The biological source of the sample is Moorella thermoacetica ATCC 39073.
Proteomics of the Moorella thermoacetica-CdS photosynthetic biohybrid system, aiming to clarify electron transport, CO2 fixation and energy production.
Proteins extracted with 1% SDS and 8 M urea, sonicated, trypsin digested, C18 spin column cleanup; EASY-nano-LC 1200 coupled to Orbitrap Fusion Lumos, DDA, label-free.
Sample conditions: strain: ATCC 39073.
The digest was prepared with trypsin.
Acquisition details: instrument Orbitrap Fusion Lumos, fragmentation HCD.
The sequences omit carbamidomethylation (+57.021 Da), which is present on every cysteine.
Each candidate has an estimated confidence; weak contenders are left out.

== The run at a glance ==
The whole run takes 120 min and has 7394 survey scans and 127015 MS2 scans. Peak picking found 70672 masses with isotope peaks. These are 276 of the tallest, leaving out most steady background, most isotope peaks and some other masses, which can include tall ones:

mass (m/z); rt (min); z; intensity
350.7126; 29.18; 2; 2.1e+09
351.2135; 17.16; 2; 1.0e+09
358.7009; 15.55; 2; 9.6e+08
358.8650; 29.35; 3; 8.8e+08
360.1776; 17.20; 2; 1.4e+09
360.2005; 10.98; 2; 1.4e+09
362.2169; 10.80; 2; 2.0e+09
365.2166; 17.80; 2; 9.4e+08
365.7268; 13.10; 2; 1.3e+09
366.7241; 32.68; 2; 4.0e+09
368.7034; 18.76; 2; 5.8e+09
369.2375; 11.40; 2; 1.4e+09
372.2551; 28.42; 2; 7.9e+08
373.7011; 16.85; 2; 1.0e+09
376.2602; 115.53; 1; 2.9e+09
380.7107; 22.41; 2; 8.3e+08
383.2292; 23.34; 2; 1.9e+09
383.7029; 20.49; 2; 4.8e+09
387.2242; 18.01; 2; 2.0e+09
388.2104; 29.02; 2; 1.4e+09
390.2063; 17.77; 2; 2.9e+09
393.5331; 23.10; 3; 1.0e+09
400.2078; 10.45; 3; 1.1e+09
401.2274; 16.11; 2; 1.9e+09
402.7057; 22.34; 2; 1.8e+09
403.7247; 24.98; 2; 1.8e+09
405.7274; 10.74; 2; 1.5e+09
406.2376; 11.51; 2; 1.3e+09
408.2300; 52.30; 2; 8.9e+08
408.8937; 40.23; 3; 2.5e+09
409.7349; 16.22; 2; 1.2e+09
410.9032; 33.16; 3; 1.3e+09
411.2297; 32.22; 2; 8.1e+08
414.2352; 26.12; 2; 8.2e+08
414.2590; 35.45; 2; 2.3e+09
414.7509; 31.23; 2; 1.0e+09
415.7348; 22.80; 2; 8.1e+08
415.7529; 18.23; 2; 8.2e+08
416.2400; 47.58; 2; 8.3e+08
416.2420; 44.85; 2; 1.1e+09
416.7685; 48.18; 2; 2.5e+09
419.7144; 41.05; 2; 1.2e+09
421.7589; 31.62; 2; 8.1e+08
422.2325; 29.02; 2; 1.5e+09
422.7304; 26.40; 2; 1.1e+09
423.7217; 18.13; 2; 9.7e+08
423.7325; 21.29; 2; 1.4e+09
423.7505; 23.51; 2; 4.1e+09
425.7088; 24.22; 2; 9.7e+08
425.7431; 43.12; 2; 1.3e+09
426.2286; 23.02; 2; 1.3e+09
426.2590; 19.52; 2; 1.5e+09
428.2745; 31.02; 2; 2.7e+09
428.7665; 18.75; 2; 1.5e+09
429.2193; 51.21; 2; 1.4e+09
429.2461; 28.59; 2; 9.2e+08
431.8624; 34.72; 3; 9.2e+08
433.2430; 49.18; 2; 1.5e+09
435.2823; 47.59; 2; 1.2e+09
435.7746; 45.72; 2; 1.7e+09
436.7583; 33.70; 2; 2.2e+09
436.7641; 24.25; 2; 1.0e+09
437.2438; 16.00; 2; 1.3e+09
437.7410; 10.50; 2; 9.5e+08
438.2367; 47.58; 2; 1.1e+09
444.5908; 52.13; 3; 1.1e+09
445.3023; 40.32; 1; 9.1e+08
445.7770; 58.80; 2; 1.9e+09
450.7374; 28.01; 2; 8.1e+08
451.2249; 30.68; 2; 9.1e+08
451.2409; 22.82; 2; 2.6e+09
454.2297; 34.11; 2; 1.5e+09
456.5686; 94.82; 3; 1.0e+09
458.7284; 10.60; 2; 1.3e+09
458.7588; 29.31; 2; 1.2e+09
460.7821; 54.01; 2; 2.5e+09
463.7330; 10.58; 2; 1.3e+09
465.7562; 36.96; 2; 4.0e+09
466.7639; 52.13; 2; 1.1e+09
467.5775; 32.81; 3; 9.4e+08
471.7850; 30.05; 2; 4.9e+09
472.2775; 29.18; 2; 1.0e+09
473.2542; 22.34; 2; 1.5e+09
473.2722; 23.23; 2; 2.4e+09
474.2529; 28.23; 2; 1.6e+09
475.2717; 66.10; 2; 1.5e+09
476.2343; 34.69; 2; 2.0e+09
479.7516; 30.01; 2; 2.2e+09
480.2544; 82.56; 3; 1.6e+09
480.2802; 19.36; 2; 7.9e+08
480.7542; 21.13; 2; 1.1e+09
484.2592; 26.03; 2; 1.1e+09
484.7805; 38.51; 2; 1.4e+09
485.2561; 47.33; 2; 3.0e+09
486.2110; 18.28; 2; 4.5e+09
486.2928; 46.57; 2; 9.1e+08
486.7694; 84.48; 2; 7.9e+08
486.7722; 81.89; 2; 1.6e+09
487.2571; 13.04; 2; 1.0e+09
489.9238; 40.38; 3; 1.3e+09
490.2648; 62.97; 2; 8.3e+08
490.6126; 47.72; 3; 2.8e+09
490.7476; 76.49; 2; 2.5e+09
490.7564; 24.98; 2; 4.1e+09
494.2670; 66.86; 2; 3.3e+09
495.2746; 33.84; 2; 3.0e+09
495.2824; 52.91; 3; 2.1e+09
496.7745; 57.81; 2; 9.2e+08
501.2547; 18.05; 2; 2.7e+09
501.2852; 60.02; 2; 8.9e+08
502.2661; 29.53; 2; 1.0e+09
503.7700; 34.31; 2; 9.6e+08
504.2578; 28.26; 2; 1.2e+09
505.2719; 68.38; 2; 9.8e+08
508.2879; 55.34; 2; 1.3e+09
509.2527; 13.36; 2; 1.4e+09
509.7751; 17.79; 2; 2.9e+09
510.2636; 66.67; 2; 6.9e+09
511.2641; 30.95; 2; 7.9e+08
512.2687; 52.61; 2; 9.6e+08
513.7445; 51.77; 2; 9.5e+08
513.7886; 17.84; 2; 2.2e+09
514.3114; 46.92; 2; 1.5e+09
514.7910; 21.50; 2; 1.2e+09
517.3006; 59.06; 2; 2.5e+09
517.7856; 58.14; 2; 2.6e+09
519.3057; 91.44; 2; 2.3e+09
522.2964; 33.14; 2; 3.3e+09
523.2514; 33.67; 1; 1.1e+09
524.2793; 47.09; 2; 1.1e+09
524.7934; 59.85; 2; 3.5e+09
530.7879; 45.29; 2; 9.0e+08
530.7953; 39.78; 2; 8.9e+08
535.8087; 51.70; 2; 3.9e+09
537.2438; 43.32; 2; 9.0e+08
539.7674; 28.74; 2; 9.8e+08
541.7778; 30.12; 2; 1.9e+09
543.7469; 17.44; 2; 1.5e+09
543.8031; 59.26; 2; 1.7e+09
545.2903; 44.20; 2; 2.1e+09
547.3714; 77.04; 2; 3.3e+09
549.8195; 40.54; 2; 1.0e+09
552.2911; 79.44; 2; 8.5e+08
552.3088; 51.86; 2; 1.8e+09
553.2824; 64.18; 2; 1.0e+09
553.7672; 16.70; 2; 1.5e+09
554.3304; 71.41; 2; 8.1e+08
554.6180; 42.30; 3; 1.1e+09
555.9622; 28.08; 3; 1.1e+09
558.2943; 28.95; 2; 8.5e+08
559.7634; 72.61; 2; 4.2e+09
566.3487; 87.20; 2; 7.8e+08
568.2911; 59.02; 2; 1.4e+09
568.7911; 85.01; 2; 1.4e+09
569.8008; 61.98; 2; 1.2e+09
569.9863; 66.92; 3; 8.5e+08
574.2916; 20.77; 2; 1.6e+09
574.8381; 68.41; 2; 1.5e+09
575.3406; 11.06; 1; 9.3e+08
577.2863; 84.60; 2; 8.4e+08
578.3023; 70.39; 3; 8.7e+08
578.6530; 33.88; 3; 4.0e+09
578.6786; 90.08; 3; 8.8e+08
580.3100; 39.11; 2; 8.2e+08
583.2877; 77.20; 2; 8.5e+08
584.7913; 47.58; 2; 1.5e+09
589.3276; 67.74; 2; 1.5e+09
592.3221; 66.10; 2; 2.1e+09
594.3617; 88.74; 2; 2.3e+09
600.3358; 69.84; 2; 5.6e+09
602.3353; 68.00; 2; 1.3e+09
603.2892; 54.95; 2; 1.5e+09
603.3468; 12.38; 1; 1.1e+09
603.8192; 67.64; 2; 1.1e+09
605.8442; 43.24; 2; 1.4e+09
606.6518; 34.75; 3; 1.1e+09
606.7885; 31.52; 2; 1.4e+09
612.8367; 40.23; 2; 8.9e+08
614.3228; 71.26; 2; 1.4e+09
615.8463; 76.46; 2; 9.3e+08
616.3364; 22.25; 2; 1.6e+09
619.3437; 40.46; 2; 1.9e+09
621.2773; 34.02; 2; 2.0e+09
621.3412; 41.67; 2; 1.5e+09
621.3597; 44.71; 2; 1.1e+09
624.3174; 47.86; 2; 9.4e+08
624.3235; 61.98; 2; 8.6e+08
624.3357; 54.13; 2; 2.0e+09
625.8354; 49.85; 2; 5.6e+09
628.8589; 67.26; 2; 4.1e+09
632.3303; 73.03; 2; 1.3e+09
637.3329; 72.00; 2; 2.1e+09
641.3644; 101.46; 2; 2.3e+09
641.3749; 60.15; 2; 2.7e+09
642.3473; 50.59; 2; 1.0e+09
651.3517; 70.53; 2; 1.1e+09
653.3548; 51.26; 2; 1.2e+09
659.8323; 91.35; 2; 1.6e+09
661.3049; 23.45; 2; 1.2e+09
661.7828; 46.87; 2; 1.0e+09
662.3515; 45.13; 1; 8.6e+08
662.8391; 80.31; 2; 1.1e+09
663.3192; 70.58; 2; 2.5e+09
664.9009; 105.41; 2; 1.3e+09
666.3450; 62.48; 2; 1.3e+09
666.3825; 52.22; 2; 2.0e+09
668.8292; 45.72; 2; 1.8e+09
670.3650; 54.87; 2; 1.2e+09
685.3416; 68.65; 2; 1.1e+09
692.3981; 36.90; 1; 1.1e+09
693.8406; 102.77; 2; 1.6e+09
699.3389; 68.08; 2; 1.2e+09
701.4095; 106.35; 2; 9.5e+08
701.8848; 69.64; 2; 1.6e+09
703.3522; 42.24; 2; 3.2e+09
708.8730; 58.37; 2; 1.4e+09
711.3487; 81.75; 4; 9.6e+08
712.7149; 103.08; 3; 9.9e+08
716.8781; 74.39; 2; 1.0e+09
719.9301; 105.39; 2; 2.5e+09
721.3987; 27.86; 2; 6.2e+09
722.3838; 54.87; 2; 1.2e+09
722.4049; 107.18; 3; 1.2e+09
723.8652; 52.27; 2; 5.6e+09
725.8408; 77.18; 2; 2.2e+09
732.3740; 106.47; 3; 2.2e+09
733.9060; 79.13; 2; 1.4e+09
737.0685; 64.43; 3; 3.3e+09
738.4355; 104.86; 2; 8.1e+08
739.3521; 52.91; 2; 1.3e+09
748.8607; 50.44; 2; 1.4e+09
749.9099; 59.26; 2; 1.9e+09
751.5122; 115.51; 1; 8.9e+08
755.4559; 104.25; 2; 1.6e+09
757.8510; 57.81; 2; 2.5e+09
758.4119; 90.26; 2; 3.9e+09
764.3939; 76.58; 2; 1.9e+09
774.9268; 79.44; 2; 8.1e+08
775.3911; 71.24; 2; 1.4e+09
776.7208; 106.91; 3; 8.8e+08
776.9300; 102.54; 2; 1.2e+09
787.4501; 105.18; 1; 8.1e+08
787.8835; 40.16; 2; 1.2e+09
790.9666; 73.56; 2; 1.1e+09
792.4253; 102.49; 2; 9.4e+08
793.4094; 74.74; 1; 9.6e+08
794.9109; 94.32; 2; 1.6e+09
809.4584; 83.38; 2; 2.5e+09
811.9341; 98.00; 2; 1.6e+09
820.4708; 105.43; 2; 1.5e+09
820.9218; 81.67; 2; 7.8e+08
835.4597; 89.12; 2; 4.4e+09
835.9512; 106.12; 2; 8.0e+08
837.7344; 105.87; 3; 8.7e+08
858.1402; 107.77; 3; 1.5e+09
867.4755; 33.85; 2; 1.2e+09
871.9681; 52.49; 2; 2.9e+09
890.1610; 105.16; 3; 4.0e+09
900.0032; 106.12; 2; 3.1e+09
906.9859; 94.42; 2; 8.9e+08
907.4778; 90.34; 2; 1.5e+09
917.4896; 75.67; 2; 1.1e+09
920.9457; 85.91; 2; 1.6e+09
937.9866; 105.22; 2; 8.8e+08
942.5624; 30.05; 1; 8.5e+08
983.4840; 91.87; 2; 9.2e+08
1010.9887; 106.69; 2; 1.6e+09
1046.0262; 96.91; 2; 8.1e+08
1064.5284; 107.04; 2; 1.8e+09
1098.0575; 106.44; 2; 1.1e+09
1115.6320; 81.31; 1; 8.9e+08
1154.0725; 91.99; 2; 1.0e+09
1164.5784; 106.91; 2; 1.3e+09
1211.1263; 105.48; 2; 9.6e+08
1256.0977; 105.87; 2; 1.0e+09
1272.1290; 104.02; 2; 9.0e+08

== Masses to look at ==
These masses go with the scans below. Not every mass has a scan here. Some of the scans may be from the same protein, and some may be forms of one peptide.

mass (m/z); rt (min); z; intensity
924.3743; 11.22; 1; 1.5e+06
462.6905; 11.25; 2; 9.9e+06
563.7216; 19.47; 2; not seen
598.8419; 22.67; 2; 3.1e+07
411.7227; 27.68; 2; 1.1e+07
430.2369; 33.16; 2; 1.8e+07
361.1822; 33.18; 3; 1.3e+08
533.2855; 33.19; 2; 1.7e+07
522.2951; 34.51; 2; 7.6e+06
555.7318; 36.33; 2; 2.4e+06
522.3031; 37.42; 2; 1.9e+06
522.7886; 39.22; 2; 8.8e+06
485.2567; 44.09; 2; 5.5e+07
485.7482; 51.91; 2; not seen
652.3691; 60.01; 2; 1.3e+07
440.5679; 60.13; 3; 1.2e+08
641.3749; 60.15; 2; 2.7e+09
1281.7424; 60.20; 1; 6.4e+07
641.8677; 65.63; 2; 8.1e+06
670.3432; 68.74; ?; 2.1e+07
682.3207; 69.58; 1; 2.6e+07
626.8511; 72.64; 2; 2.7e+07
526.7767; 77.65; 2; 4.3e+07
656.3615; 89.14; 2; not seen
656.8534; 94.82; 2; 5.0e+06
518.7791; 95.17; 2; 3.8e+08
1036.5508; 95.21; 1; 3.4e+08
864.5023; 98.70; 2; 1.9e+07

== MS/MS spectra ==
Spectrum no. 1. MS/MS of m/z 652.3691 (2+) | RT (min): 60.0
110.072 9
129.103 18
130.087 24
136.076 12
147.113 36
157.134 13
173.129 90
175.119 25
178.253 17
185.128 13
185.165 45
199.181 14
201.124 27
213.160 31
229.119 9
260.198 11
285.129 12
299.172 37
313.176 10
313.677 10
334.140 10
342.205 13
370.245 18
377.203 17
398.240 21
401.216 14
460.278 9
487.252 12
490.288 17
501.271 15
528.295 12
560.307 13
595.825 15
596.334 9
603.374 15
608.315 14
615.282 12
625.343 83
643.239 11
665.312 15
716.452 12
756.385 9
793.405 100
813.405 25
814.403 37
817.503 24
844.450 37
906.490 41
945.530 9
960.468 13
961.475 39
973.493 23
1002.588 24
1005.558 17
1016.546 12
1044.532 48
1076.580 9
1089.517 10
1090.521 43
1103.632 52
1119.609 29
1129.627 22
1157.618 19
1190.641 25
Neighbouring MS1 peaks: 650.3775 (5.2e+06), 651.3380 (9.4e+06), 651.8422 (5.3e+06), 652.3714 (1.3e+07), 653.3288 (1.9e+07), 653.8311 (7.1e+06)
Best candidate: IANVIPVDEAIK and a sodium ion in place of a proton (+21.982 Da), position not fixed by the fragments
Probability: 90%
Peak annotations:
mz,ion
129.10,y1-H2O
130.09,y1-NH3
147.11,y1
157.13,a2
185.13,b2
260.20,y2
299.17,b3
334.14,int(PVD(+21.98))
370.25,a4
398.24,b4
460.28,y4
560.31,y10^2+
595.83,y11^2+
793.41,y7
844.45,b8
906.49,y8
973.49,b9
1005.56,y9
1016.55,a10
1044.53,b10
1119.61,y10
1129.63,a11
1157.62,b11
1190.64,y11

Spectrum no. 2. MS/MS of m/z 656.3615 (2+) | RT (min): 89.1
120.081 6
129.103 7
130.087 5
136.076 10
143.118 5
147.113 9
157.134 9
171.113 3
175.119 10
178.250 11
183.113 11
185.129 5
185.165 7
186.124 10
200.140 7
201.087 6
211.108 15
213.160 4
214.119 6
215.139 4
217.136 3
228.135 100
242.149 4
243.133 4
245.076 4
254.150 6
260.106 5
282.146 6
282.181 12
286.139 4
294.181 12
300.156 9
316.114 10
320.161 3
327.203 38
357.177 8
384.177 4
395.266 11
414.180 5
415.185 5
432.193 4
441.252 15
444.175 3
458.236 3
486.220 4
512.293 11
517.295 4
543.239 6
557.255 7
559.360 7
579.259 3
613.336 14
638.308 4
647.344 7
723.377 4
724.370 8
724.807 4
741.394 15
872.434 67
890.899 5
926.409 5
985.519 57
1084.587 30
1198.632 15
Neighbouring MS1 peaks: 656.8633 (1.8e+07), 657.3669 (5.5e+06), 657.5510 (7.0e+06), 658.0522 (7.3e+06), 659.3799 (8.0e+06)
Best candidate: INVIMQTAFFK
Probability: 99%
Peak annotations:
mz,ion
120.08,imm(F)
129.10,y1-H2O
130.09,y1-NH3
147.11,y1
185.17,int(VI-CO)
186.12,int(NV-CO)
200.14,a2
211.11,b2-NH3
213.16,int(VI)
214.12,int(NV)
228.14,b2
260.11,int(MQ)
294.18,y2
320.16,int(TAF)
327.20,b3
432.19,int(MQTA)
441.25,y3
613.34,y5
723.38,y6-H2O
724.37,y6-NH3
741.39,y6
872.43,y7
985.52,y8
1084.59,y9
1198.63,y10

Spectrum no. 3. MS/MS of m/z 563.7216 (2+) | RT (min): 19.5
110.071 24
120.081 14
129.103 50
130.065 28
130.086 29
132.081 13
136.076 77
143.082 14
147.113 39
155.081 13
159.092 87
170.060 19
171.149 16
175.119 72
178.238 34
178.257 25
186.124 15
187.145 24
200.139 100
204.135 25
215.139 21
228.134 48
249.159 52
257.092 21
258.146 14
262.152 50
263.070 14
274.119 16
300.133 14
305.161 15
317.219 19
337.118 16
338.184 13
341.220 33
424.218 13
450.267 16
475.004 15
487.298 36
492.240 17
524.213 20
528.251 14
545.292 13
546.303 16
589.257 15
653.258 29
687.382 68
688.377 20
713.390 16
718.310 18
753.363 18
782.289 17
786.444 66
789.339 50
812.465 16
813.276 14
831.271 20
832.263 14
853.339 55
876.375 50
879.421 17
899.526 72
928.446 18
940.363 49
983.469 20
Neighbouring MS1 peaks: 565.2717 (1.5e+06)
Best candidate: WSAEEM(+15.99)DSR
Probability: 90%
Peak annotations:
mz,ion
159.09,imm(W)
175.12,y1
262.15,y2
274.12,b2
524.21,y4
589.26,y5-CH4SO
653.26,y5
782.29,y6
789.34,y7-CH4SO
853.34,y7
876.38,y8-CH4SO
940.36,y8

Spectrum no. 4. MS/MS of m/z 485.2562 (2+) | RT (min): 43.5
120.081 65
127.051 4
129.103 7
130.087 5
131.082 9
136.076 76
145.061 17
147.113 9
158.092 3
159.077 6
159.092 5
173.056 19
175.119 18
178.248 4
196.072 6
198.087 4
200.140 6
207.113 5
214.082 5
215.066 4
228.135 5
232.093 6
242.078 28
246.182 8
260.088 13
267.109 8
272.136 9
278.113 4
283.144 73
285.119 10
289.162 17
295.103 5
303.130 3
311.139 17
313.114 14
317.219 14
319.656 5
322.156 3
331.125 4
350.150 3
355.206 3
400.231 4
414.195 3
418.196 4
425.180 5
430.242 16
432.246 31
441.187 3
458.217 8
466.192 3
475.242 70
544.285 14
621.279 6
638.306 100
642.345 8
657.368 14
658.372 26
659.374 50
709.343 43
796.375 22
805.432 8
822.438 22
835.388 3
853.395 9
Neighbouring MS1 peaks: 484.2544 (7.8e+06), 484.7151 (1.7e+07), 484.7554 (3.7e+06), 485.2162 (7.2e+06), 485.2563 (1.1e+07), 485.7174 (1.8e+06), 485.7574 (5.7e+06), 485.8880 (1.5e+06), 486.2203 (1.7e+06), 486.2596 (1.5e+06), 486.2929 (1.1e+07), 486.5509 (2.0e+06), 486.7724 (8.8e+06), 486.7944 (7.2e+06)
Best candidate: FYNIDAVK
Probability: 99%
Peak annotations:
mz,ion
120.08,imm(F)
129.10,y1-H2O
130.09,y1-NH3
136.08,imm(Y)
147.11,y1
246.18,y2
283.14,a2
311.14,b2
317.22,y3
425.18,b3
432.25,y4
642.35,y6-NH3
659.37,y6
822.44,y7
Likely interfering peptide: DGSAYWNR, 2+, precursor 484.71. Ions: b2 173.06, y1 175.12, b3 260.09, y2 289.16, b4 331.13, y3 475.24, y4 638.31, y5 709.34, y6 796.38, y7 853.40

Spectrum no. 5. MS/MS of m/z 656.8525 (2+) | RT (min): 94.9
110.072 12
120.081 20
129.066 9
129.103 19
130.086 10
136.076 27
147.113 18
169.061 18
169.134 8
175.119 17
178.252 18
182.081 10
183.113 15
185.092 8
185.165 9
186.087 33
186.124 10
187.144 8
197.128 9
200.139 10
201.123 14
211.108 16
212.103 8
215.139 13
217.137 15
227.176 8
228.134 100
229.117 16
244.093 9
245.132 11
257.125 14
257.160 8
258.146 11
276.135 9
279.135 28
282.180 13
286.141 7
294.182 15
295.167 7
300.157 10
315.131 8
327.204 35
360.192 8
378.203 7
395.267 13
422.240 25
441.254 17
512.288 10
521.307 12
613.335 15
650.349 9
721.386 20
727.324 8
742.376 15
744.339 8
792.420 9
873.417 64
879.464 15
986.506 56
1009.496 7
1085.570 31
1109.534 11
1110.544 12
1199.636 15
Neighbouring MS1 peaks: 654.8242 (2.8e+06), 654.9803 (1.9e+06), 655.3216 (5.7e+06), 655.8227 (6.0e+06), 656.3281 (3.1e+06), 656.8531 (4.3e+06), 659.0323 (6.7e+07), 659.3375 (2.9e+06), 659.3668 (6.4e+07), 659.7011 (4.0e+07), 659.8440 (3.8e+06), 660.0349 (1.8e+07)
Relative to scan 2, this peptide measures about 0.98 Da heavier. Shared peaks include scan 2's b2, b3, y1, y2, y3 and y5. Moved by the same mass: scan 2's y6 to 742.38, y7 to 873.42, y8 to 986.51, y9 to 1085.57.
Best candidate: INVIMQ(+0.98)TAFFK
Probability: 99%
Peak annotations:
mz,ion
120.08,imm(F)
129.10,y1-H2O
130.09,y1-NH3
147.11,y1
200.14,a2
211.11,b2-NH3
217.14,int(IM-CO)
228.13,b2
245.13,int(IM)
294.18,y2
327.20,b3
441.25,y3
512.29,y4
613.34,y5
742.38,y6
873.42,y7
986.51,y8
1085.57,y9

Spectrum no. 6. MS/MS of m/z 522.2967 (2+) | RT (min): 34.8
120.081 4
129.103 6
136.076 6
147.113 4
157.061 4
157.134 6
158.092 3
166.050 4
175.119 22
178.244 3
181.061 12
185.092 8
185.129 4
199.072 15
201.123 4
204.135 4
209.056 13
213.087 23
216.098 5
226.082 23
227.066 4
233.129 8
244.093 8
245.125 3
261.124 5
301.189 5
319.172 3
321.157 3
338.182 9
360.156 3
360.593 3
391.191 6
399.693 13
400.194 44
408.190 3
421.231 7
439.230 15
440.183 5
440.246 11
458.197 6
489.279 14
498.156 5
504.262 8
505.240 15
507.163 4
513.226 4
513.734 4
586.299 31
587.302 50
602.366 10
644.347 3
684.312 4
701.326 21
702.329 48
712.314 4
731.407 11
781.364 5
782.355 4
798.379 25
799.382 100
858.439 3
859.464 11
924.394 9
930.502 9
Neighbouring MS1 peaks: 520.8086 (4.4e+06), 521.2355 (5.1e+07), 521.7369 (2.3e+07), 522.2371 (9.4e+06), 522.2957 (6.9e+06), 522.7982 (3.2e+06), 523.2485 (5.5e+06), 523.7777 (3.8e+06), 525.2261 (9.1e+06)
Best candidate: IAQEIGLGSR
Probability: 90%
Peak annotations:
mz,ion
157.13,a2
158.09,y1-NH3
175.12,y1
185.13,b2
245.13,y2-NH3
319.17,y3
421.23,y8-H2O^2+
489.28,y5
602.37,y6
731.41,y7
859.46,y8
930.50,y9
Likely interfering peptide: ENPDFTYR, 2+, precursor 521.23. Ions: b2 244.09, y2 338.18, y3 439.23, y4 586.30, y5 701.33, y6 798.38

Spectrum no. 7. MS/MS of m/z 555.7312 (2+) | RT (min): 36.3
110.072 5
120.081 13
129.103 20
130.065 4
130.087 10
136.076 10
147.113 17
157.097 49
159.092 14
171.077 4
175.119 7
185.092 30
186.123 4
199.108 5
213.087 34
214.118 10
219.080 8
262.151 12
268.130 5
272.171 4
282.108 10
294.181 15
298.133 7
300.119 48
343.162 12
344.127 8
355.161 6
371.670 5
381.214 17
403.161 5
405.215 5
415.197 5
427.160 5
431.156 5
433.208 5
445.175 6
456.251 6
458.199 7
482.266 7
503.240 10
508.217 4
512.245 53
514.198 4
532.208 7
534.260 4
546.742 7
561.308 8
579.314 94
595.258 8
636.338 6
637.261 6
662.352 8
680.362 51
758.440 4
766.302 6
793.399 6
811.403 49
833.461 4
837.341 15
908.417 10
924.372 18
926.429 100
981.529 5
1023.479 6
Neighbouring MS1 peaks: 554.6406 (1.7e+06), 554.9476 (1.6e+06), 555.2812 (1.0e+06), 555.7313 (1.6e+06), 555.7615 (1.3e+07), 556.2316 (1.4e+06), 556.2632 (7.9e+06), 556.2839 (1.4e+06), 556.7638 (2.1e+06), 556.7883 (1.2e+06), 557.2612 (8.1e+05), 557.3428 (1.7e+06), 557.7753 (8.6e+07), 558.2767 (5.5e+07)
Compared with scan 3, this peptide measures about 15.98 Da lighter. Recurring here: scan 3's y1 and y2. Moved by the same mass: that scan's y6 to 766.30, y7 to 837.34, y8 to 924.37.
Best candidate: WSAEEMDSR
Probability: 90%
Peak annotations:
mz,ion
159.09,imm(W)
175.12,y1
262.15,y2
508.22,y4
637.26,y5
766.30,y6
837.34,y7
924.37,y8

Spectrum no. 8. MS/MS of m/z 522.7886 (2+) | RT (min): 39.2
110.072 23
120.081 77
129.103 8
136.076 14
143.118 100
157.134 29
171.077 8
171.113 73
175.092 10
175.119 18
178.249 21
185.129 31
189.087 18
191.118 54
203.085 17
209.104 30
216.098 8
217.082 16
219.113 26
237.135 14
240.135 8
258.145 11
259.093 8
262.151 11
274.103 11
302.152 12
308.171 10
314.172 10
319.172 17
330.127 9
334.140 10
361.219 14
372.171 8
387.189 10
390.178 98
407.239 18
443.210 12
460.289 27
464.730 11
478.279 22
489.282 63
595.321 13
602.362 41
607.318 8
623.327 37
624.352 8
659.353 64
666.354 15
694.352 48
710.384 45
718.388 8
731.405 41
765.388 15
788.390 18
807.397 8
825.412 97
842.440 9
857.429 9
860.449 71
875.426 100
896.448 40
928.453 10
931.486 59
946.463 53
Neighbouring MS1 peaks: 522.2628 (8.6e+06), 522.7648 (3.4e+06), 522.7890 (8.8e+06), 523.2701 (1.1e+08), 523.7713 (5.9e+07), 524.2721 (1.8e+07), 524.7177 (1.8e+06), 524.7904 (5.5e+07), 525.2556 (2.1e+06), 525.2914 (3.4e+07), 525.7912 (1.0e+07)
Relative to scan 6, this peptide measures about 0.98 Da heavier. Shared peaks include that scan's b2, y1, y3, y5, y6 and y7. Moved by the same mass: scan 6's y8 to 860.45, y9 to 931.49.
Best candidate: IAQ(+0.98)EIGLGSR
Probability: 99%
Peak annotations:
mz,ion
157.13,a2
175.12,y1
185.13,b2
240.14,int(LGS-H2O)
258.15,int(LGS)
262.15,y2
314.17,b3
319.17,y3
443.21,b4
489.28,y5
602.36,y6
731.41,y7
842.44,y8-H2O
860.45,y8
931.49,y9

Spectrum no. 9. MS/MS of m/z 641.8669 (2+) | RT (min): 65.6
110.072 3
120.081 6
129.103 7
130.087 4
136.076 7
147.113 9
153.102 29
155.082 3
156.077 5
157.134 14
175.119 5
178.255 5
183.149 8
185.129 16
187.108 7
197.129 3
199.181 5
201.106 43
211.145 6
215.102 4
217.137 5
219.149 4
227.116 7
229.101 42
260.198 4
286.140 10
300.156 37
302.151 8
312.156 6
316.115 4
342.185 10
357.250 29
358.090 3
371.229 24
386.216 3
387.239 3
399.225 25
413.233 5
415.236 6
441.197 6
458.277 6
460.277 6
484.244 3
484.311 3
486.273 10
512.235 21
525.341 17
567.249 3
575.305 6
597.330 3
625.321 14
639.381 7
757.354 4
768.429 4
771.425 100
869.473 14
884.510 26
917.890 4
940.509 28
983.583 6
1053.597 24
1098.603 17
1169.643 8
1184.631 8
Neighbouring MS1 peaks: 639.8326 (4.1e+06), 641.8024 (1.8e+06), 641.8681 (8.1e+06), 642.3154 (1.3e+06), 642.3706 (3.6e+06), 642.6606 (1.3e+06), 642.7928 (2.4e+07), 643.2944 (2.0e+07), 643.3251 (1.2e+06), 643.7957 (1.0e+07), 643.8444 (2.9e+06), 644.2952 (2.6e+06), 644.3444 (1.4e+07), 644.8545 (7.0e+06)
Relative to scan 1, the neutral mass is about 21.00 Da lighter. The peaks in common include scan 1's b2, y1, y2 and y4. Shifted by that mass: that scan's y10 to 1098.60, y11 to 1169.64.
Best candidate: IAN(+0.98)VIPVDEAIK
Probability: 99%
Peak annotations:
mz,ion
129.10,y1-H2O
130.09,y1-NH3
147.11,y1
157.13,a2
185.13,b2
260.20,y2
286.14,int(AN(+0.98)V)
300.16,b3
312.16,int(PVD)
316.12,int(DEA)
371.23,a4
386.22,y7^2+
399.23,b4
441.20,int(PVDE)
460.28,y4
512.24,int(PVDEA)
575.31,y5
625.32,int(PVDEAI)
771.43,y7
884.51,y8
983.58,y9
1098.60,y10
1169.64,y11

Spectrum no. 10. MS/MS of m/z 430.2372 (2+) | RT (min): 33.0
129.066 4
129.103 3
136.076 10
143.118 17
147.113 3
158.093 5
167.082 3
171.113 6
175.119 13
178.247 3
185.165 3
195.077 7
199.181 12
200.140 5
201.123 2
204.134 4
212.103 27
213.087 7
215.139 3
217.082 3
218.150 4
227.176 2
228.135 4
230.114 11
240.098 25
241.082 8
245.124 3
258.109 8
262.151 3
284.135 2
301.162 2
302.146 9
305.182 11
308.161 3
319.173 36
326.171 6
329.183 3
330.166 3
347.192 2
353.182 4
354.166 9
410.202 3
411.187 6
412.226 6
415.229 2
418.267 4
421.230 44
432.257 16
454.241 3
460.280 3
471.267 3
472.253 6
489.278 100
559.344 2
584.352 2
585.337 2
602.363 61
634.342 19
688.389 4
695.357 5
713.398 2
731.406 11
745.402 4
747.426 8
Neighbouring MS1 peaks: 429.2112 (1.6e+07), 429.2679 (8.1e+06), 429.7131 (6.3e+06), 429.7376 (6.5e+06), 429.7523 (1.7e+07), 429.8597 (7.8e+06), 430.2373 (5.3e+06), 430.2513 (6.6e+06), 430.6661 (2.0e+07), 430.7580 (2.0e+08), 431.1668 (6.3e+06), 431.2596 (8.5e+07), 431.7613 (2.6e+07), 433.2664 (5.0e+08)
Relative to scan 6, this peptide measures about 184.12 Da lighter. The peaks in common include that scan's y1, y3, y5, y6 and y7.
Best candidate: QEIGLGSR
Probability: 99%
Peak annotations:
mz,ion
143.12,int(IG-CO)
158.09,y1-NH3
171.11,int(IG)
175.12,y1
228.14,int(GLG)
230.11,a2
240.10,b2-H2O
241.08,b2-NH3
245.12,y2-NH3
258.11,b2
262.15,y2
301.16,y3-H2O
302.15,y3-NH3
319.17,y3
353.18,b3-H2O
354.17,b3-NH3
410.20,b4-H2O
411.19,b4-NH3
415.23,y4-NH3
421.23,precursor-H2O^2+
432.26,y4
471.27,y5-H2O
472.25,y5-NH3
489.28,y5
584.35,y6-H2O
585.34,y6-NH3
602.36,y6
713.40,y7-H2O
731.41,y7

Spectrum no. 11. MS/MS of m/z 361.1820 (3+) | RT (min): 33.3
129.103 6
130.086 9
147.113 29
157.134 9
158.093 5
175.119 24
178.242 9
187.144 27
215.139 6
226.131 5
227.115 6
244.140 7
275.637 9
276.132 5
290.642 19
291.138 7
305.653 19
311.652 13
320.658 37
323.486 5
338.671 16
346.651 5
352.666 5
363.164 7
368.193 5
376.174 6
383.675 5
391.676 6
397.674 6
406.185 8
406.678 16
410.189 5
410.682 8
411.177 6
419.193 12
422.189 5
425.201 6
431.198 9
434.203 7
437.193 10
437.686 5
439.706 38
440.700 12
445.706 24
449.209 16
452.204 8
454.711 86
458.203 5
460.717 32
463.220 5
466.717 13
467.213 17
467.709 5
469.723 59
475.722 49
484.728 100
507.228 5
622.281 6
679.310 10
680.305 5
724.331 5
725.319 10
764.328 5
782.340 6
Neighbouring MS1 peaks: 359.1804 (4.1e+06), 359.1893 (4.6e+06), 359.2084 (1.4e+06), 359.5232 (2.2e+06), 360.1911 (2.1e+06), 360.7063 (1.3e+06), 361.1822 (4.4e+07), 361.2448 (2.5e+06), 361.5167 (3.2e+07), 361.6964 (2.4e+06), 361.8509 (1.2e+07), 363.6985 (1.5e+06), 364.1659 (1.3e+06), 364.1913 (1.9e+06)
Best candidate: none found

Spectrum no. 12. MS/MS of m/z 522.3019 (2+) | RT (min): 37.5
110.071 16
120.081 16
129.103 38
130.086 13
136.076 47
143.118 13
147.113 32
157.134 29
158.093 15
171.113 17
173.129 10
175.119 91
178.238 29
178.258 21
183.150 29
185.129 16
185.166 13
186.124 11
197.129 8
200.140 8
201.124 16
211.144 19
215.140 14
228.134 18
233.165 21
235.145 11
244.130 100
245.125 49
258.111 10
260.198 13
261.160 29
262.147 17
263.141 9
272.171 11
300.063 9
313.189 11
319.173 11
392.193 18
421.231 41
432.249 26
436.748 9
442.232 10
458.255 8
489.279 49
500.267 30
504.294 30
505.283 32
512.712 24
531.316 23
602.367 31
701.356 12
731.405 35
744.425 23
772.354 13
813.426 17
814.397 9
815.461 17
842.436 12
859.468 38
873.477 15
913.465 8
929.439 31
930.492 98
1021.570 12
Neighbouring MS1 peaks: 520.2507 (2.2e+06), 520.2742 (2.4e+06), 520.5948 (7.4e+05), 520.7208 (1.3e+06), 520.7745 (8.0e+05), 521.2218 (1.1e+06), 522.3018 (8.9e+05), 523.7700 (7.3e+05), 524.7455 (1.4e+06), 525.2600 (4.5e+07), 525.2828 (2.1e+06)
The same precursor as scan 6, but 3 min later. Shared peaks include scan 6's b2, y1, y3, y5, y6, y7, y8 and y9.
Best candidate: IAQEIGLGSR
Probability: 90%
Peak annotations:
mz,ion
157.13,a2
158.09,y1-NH3
175.12,y1
185.13,b2
228.13,int(GLG)
245.13,y2-NH3
262.15,y2
313.19,b3
319.17,y3
421.23,y8-H2O^2+
432.25,y4
442.23,b4
489.28,y5
602.37,y6
731.41,y7
842.44,y8-NH3
859.47,y8
913.47,y9-NH3
930.49,y9

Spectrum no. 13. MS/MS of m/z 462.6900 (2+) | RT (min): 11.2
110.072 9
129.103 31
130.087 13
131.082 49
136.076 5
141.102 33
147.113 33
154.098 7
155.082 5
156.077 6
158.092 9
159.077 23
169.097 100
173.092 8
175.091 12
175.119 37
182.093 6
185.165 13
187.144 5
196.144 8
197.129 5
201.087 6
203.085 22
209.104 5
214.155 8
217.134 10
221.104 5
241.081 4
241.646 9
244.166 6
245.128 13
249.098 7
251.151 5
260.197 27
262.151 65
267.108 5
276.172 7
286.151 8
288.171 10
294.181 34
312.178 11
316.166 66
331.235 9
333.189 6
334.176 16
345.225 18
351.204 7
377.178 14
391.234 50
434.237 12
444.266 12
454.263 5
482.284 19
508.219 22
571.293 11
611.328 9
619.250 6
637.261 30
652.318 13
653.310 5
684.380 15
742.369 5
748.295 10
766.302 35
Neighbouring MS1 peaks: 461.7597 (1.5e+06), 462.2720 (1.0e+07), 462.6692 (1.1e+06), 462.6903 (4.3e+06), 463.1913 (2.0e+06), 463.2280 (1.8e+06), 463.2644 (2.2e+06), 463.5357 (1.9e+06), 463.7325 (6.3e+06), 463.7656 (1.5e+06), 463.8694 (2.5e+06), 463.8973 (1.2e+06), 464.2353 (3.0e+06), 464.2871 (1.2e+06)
Compared with scan 7, the neutral mass is about 186.08 Da lighter. Recurring here: scan 7's y1, y2, y4, y5 and y6.
Best candidate: SAEEMDSR
Probability: 99%
Peak annotations:
mz,ion
131.08,a2
158.09,y1-NH3
159.08,b2
175.12,y1
262.15,y2
377.18,y3
508.22,y4
619.25,y5-H2O
637.26,y5
748.30,y6-H2O
766.30,y6

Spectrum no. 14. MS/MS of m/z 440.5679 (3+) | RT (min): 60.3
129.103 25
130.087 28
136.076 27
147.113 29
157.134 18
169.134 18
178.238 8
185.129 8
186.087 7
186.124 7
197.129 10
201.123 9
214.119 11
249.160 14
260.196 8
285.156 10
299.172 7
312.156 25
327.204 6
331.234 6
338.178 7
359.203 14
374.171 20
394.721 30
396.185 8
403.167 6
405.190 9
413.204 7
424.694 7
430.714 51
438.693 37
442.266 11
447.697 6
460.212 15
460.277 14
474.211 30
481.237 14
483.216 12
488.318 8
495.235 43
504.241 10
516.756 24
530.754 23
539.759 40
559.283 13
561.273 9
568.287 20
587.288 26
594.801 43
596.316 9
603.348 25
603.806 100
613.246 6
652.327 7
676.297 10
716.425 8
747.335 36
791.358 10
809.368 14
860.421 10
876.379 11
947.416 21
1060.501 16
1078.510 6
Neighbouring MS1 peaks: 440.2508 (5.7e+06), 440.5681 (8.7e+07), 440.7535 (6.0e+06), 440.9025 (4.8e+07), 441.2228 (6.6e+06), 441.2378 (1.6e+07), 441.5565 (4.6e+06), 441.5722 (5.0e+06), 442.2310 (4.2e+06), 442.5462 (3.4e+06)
Against scan 1, the neutral mass is about 15.96 Da heavier. Recurring here: that scan's b2, b3, y1, y2 and y4. Shifted by that mass, divided by the ion's charge: scan 1's b8 to 860.42, b10 to 1060.50, y7 to 809.37, y10^2+ to 568.29, y11^2+ to 603.81.
Best candidate: IANVIPVDEAIK, carrying a calcium ion in place of two protons (+37.947 Da) at an undetermined site
Probability: 90%
Peak annotations:
mz,ion
129.10,y1-H2O
130.09,y1-NH3
147.11,y1
157.13,a2
185.13,b2
260.20,y2
285.16,int(ANV)
299.17,b3
327.20,int(NVI)
331.23,y3
396.19,y7-H2O^2+
405.19,y7^2+
442.27,y4-H2O
460.28,y4
559.28,y10-H2O^2+
568.29,y10^2+
594.80,y11-H2O^2+
603.81,y11^2+
613.25,y5
791.36,y7-H2O
809.37,y7
860.42,b8
1060.50,b10

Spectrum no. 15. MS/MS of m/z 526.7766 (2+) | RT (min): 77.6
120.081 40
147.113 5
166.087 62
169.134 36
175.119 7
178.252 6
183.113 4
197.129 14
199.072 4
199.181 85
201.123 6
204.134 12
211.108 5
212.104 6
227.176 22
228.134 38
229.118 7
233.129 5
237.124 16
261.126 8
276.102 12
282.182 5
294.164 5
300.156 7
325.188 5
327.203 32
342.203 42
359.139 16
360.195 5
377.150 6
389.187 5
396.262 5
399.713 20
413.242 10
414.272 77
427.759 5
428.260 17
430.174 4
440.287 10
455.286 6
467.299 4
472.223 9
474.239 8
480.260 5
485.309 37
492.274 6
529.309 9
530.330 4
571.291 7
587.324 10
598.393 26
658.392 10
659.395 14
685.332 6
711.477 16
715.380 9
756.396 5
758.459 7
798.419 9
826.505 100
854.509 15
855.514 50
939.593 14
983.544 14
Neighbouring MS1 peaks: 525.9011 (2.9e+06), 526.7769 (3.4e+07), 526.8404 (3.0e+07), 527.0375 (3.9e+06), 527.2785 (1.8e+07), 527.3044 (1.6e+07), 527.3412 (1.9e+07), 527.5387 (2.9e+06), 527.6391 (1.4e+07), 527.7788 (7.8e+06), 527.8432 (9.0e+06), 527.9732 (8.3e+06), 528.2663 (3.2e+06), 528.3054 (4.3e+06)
Best candidate: INVIM(+15.99)QTAF
Probability: 99%
Peak annotations:
mz,ion
120.08,imm(F)
166.09,y1
211.11,b2-NH3
228.13,b2
237.12,y2
327.20,b3
359.14,int(M(+15.99)QT-H2O)
360.20,int(VIM(+15.99))
377.15,int(M(+15.99)QT)
389.19,int(IM(+15.99)Q)
440.29,b4
474.24,int(NVIM(+15.99))
587.32,b5
715.38,b6
798.42,b7-H2O

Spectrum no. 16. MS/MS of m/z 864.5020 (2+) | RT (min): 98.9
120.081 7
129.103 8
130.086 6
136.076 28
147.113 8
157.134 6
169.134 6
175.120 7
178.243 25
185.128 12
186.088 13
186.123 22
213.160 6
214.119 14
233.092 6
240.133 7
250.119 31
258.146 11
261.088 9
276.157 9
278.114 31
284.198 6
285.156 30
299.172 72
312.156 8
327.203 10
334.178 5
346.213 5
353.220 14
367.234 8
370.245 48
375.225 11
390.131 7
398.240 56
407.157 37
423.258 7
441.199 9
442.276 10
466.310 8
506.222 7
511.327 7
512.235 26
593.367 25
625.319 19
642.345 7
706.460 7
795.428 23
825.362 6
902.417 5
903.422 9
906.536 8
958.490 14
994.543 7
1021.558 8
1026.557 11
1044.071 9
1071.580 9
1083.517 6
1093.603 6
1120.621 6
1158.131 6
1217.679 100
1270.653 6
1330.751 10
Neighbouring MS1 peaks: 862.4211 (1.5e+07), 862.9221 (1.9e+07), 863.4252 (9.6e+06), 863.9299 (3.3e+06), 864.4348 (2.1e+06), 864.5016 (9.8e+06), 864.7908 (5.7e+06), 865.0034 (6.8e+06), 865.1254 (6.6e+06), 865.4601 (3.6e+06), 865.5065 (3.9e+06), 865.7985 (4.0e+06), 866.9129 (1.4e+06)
Compared with scan 14, this peptide measures about 408.31 Da heavier. The peaks in common include that scan's b2, b3 and y1. Moved by the same mass: that scan's y5 to 1021.56 (y8 here), y7 to 1217.68 (y10 here).
Best candidate: IANVIPVDEAIK(+42.01)YIK
Probability: 90%
Peak annotations:
mz,ion
129.10,y1-H2O
130.09,y1-NH3
136.08,imm(Y)
147.11,y1
157.13,a2
185.13,b2
285.16,int(ANV)
299.17,b3
312.16,int(PVD)
327.20,int(NVI)
370.25,a4
398.24,b4
423.26,y3
441.20,int(PVDE)
511.33,b5
512.24,int(PVDEA)
593.37,y4
625.32,int(PVDEAI)
906.54,y7
1021.56,y8
1120.62,y9
1217.68,y10
1330.75,y11

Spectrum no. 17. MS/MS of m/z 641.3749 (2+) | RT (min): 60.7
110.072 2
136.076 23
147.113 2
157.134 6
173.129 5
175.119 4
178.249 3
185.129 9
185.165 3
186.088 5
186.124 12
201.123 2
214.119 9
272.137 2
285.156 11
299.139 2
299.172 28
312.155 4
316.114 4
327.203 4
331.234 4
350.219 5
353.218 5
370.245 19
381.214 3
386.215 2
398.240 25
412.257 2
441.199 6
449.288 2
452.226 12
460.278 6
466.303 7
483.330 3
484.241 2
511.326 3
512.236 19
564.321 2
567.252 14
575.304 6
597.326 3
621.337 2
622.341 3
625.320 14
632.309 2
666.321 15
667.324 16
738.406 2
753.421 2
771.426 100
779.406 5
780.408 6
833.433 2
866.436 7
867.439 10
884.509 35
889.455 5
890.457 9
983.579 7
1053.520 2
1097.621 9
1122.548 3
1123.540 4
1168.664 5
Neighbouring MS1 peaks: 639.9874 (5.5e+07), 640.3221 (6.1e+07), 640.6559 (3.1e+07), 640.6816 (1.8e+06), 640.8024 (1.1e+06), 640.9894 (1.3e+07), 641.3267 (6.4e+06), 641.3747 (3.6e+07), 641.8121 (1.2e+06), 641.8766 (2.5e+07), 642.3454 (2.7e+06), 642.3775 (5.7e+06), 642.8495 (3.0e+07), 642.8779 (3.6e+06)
Against scan 9, the neutral mass is about 0.98 Da lighter. The peaks in common include that scan's b2, y1, y4, y5, y7, y7^2+, y8 and y9. Shifted by that mass: that scan's b3 to 299.17, b4 to 398.24, y10 to 1097.62, y11 to 1168.66.
Best candidate: IANVIPVDEAIK
Probability: 99%
Peak annotations:
mz,ion
147.11,y1
157.13,a2
185.13,b2
186.09,int(AN)
186.12,int(NV-CO)
214.12,int(NV)
285.16,int(ANV)
299.17,b3
312.16,int(PVD)
316.11,int(DEA)
327.20,int(NVI)
331.23,y3
370.25,a4
381.21,b4-NH3
386.22,y7^2+
398.24,b4
441.20,int(PVDE)
460.28,y4
483.33,a5
511.33,b5
512.24,int(PVDEA)
575.30,y5
625.32,int(PVDEAI)
753.42,y7-H2O
771.43,y7
884.51,y8
983.58,y9
1097.62,y10
1168.66,y11
Likely interfering peptide: LVHVDGPGGGYSLVDYNR, 3+, precursor 639.99. Ions: y1 175.12, b3 350.22, b4 449.29, y3 452.23, y4 567.25, b6 621.34, y5 666.32, y6 779.41, y7 866.44, b10 889.46

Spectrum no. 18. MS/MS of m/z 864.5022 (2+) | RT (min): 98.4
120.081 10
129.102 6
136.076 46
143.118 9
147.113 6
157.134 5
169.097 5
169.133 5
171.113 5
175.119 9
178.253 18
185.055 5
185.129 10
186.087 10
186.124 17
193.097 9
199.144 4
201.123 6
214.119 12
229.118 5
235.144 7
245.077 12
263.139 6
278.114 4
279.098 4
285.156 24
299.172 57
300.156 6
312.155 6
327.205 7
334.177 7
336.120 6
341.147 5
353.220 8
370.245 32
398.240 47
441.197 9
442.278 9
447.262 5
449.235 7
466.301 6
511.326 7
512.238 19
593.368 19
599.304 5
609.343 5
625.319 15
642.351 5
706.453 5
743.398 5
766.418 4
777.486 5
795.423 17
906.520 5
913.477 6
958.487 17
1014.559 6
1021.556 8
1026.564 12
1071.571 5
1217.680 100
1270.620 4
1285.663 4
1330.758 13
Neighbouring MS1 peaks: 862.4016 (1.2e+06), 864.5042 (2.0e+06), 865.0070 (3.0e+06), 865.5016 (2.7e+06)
Same precursor as scan 16. Shared peaks include scan 16's b4, b5, y1, y4, y7, y8, y10 and y11.
Best candidate: IANVIPVDEAIK(+42.01)YIK
Probability: 85%
Peak annotations:
mz,ion
129.10,y1-H2O
136.08,imm(Y)
143.12,imm(K(ac))
147.11,y1
157.13,a2
185.13,b2
186.09,int(AN)
186.12,int(NV-CO)
214.12,int(NV)
245.08,int(DE)
285.16,int(ANV)
299.17,b3
312.16,int(PVD)
327.21,int(NVI)
334.18,int(K(+42.01)Y)
370.25,a4
398.24,b4
441.20,int(PVDE)
447.26,int(IK(+42.01)Y)
511.33,b5
512.24,int(PVDEA)
593.37,y4
609.34,y10^2+
625.32,int(PVDEAI)
706.45,y5
777.49,y6
906.52,y7
1021.56,y8
1217.68,y10
1330.76,y11

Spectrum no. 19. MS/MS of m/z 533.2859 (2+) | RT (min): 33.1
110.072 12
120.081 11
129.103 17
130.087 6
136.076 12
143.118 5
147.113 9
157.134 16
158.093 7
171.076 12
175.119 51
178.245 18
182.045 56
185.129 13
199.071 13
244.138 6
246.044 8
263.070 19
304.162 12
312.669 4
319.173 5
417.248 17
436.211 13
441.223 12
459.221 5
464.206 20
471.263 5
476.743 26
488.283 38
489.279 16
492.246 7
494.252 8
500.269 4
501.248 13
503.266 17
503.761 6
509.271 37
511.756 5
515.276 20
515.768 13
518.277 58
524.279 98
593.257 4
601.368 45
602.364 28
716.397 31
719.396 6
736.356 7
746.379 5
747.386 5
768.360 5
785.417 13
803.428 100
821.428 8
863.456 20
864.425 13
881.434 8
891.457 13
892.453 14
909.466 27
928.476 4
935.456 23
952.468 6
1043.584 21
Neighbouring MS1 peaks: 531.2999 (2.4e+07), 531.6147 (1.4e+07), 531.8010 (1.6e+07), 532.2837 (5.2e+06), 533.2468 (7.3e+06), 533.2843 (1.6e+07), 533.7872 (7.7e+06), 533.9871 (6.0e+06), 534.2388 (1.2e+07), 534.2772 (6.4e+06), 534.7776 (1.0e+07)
Compared with scan 12, the neutral mass is about 21.97 Da heavier. Recurring here: that scan's b2, y1, y3, y5 and y6. Moved by the same mass: that scan's b4 to 464.21, y8 to 881.43.
Best candidate: IAQEIGLGSR plus a sodium ion in place of a proton (+21.982 Da), site not determined
Probability: 90%
Peak annotations:
mz,ion
157.13,a2
158.09,y1-NH3
175.12,y1
185.13,b2
244.14,y2-H2O
319.17,y3
441.22,y8^2+
464.21,b4
471.26,y5-H2O
476.74,y9^2+
489.28,y5
524.28,precursor-H2O^2+
602.36,y6
736.36,y7-NH3
863.46,a9
864.43,y8-NH3
881.43,y8
891.46,b9
892.45,b9 isotope
935.46,y9-NH3

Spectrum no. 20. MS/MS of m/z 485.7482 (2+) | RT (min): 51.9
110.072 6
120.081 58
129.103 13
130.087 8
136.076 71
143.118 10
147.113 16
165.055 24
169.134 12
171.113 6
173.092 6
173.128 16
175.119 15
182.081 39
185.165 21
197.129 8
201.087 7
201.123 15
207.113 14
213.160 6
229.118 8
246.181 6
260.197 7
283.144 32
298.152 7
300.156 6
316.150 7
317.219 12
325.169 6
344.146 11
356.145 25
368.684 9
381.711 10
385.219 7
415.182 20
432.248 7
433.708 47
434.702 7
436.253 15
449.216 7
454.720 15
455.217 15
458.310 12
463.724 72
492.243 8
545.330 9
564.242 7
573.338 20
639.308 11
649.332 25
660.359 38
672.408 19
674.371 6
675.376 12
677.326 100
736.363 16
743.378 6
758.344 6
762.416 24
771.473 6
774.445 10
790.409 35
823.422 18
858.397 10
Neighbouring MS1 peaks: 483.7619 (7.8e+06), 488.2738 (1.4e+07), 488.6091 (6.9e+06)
Relative to scan 4, this peptide measures about 0.98 Da heavier. Recurring here: that scan's y1, y2, y3 and y4. Moved by the same mass: scan 4's y6 to 660.36, y7 to 823.42.
Best candidate: FYN(+0.98)IDAVK
Probability: 99%
Peak annotations:
mz,ion
120.08,imm(F)
129.10,y1-H2O
130.09,y1-NH3
136.08,imm(Y)
147.11,y1
246.18,y2
283.14,a2
300.16,int(IDA)
317.22,y3
344.15,int(N(+0.98)ID)
415.18,int(N(+0.98)IDA)
432.25,y4
545.33,y5
660.36,y6
823.42,y7

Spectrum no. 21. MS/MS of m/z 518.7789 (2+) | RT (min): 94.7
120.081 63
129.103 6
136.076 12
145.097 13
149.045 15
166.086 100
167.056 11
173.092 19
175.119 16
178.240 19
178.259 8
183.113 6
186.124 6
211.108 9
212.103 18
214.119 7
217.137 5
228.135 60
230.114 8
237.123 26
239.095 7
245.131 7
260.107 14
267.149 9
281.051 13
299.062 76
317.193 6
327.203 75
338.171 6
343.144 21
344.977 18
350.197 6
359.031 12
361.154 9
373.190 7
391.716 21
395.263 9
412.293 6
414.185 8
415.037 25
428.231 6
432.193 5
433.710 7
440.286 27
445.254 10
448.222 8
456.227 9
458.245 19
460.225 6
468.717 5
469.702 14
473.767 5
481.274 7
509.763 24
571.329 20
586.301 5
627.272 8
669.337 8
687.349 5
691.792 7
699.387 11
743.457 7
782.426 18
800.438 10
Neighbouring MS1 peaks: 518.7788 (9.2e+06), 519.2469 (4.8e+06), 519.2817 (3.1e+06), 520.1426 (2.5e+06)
Compared with scan 15, this peptide measures about 16.00 Da lighter. Shared peaks include scan 15's b2, b3, b4, y1 and y2. Moved by the same mass: that scan's b5 to 571.33, b6 to 699.39.
Best candidate: INVIMQTAF
Probability: 99%
Peak annotations:
mz,ion
120.08,imm(F)
145.10,int(TA-CO)
166.09,y1
173.09,int(TA)
186.12,int(NV-CO)
211.11,b2-NH3
212.10,int(QT-H2O)
214.12,int(NV)
217.14,int(IM-CO)
228.14,b2
230.11,int(QT)
237.12,y2
245.13,int(IM)
260.11,int(MQ)
327.20,b3
338.17,y3
343.14,int(MQT-H2O)
361.15,int(MQT)
373.19,int(IMQ)
412.29,a4
432.19,int(MQTA)
440.29,b4
448.22,y4-H2O
458.25,int(NVIM)
571.33,b5
699.39,b6
782.43,b7-H2O
800.44,b7

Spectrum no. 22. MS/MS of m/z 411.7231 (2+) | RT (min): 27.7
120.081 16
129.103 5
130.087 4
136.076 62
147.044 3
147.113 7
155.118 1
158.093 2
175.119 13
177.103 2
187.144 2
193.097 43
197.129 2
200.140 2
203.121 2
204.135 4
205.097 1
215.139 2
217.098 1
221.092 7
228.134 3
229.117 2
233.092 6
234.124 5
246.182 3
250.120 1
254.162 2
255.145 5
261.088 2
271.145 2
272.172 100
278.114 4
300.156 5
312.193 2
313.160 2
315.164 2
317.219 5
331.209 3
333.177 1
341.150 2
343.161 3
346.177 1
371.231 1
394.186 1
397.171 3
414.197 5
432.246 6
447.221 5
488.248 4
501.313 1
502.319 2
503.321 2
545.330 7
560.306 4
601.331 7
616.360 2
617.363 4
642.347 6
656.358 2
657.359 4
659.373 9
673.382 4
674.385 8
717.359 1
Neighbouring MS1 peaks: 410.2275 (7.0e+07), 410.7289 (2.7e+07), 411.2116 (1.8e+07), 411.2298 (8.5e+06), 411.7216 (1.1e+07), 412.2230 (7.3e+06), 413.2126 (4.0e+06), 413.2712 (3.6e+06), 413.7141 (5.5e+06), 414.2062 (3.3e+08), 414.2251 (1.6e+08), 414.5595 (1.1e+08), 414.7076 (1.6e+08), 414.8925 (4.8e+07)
Relative to scan 4, the neutral mass is about 147.07 Da lighter. Recurring here: that scan's y1, y2, y3, y4 and y6. Moved by the same mass: that scan's b3 to 278.11 (b2 here).
Best candidate: YNIDAVK
Probability: 99%
Peak annotations:
mz,ion
129.10,y1-H2O
130.09,y1-NH3
136.08,imm(Y)
147.11,y1
246.18,y2
250.12,a2
261.09,b2-NH3
278.11,b2
300.16,int(IDA)
317.22,y3
343.16,int(NID)
414.20,int(NIDA)
432.25,y4
545.33,y5
642.35,y6-NH3
659.37,y6

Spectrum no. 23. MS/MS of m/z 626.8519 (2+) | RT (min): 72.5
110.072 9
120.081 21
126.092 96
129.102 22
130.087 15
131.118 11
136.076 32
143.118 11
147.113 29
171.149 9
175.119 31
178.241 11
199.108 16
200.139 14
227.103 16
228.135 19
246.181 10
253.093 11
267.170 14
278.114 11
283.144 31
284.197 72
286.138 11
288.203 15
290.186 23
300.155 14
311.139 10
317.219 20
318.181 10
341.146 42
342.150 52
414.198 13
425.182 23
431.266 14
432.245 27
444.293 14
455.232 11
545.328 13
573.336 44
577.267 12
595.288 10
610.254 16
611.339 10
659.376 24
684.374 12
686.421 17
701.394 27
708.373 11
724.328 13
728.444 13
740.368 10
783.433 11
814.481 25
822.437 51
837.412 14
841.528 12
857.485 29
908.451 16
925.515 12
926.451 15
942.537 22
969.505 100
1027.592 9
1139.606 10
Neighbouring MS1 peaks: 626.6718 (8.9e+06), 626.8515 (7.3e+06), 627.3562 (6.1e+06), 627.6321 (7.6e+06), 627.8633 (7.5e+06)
Against scan 4, the neutral mass is about 283.19 Da heavier. The peaks in common include that scan's y1, y2, y3, y4, y6 and y7. Shifted by that mass: that scan's b3 to 708.37 (b5 here).
Best candidate: LK(+42.01)FYNIDAVK
Probability: 90%
Peak annotations:
mz,ion
120.08,imm(F)
126.09,imm(K(ac)-NH3)
129.10,y1-H2O
130.09,y1-NH3
136.08,imm(Y)
143.12,imm(K(ac))
147.11,y1
246.18,y2
267.17,b2-NH3
284.20,b2
286.14,int(DAV)
300.16,int(IDA)
317.22,y3
414.20,int(NIDA)
425.18,int(FYN)
431.27,b3
432.25,y4
545.33,y5
595.29,int(K(+42.01)FYN)
659.38,y6
708.37,b5
822.44,y7
969.51,y8
1139.61,y9

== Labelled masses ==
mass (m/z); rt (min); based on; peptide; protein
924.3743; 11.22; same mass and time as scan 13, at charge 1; SAEEMDSR; Moth_0064
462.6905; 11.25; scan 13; SAEEMDSR; Moth_0064
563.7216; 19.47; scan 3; WSAEEM(+15.99)DSR; Moth_0064
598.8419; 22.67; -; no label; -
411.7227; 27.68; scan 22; YNIDAVK; Moth_0064
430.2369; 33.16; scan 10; QEIGLGSR; Moth_0064
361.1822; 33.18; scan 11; no label; -
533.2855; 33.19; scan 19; IAQEIGLGSR + a sodium ion in place of a proton (+21.982 Da) (site open); Moth_0064
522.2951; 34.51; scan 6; IAQEIGLGSR; Moth_0064
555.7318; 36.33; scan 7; WSAEEMDSR; Moth_0064
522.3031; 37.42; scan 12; IAQEIGLGSR; Moth_0064
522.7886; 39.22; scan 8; IAQ(+0.98)EIGLGSR; Moth_0064
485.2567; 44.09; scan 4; FYNIDAVK; Moth_0064
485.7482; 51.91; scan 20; FYN(+0.98)IDAVK; Moth_0064
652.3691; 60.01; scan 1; IANVIPVDEAIK, carrying a sodium ion in place of a proton (+21.982 Da) at an undetermined site; Moth_0064
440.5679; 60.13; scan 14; IANVIPVDEAIK with a calcium ion in place of two protons (+37.947 Da); the site is not settled; Moth_0064
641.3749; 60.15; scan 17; IANVIPVDEAIK; Moth_0064
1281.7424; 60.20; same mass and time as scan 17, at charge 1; IANVIPVDEAIK; Moth_0064
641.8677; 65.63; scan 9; IAN(+0.98)VIPVDEAIK; Moth_0064
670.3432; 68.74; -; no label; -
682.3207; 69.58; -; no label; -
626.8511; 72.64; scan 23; LK(+42.01)FYNIDAVK; Moth_0064
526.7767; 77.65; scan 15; INVIM(+15.99)QTAF; Moth_0064
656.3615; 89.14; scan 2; INVIMQTAFFK; Moth_0064
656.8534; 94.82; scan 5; INVIMQ(+0.98)TAFFK; Moth_0064
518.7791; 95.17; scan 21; INVIMQTAF; Moth_0064
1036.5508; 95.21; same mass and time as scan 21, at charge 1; INVIMQTAF; Moth_0064
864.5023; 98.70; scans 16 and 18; IANVIPVDEAIK(+42.01)YIK; Moth_0064

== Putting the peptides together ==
- Scans 1, 2, 3, 4, 5, 6, 7, 8, 9, 10, 12, 13, 14, 15, 16, 17, 18, 19, 20, 21, 22 and 23: 11 peptides of Pyruvate:ferredoxin oxidoreductase (Moth_0064, Q2RMD6). These scans cover residues 513-521 and 535-580 of its 1171 residues.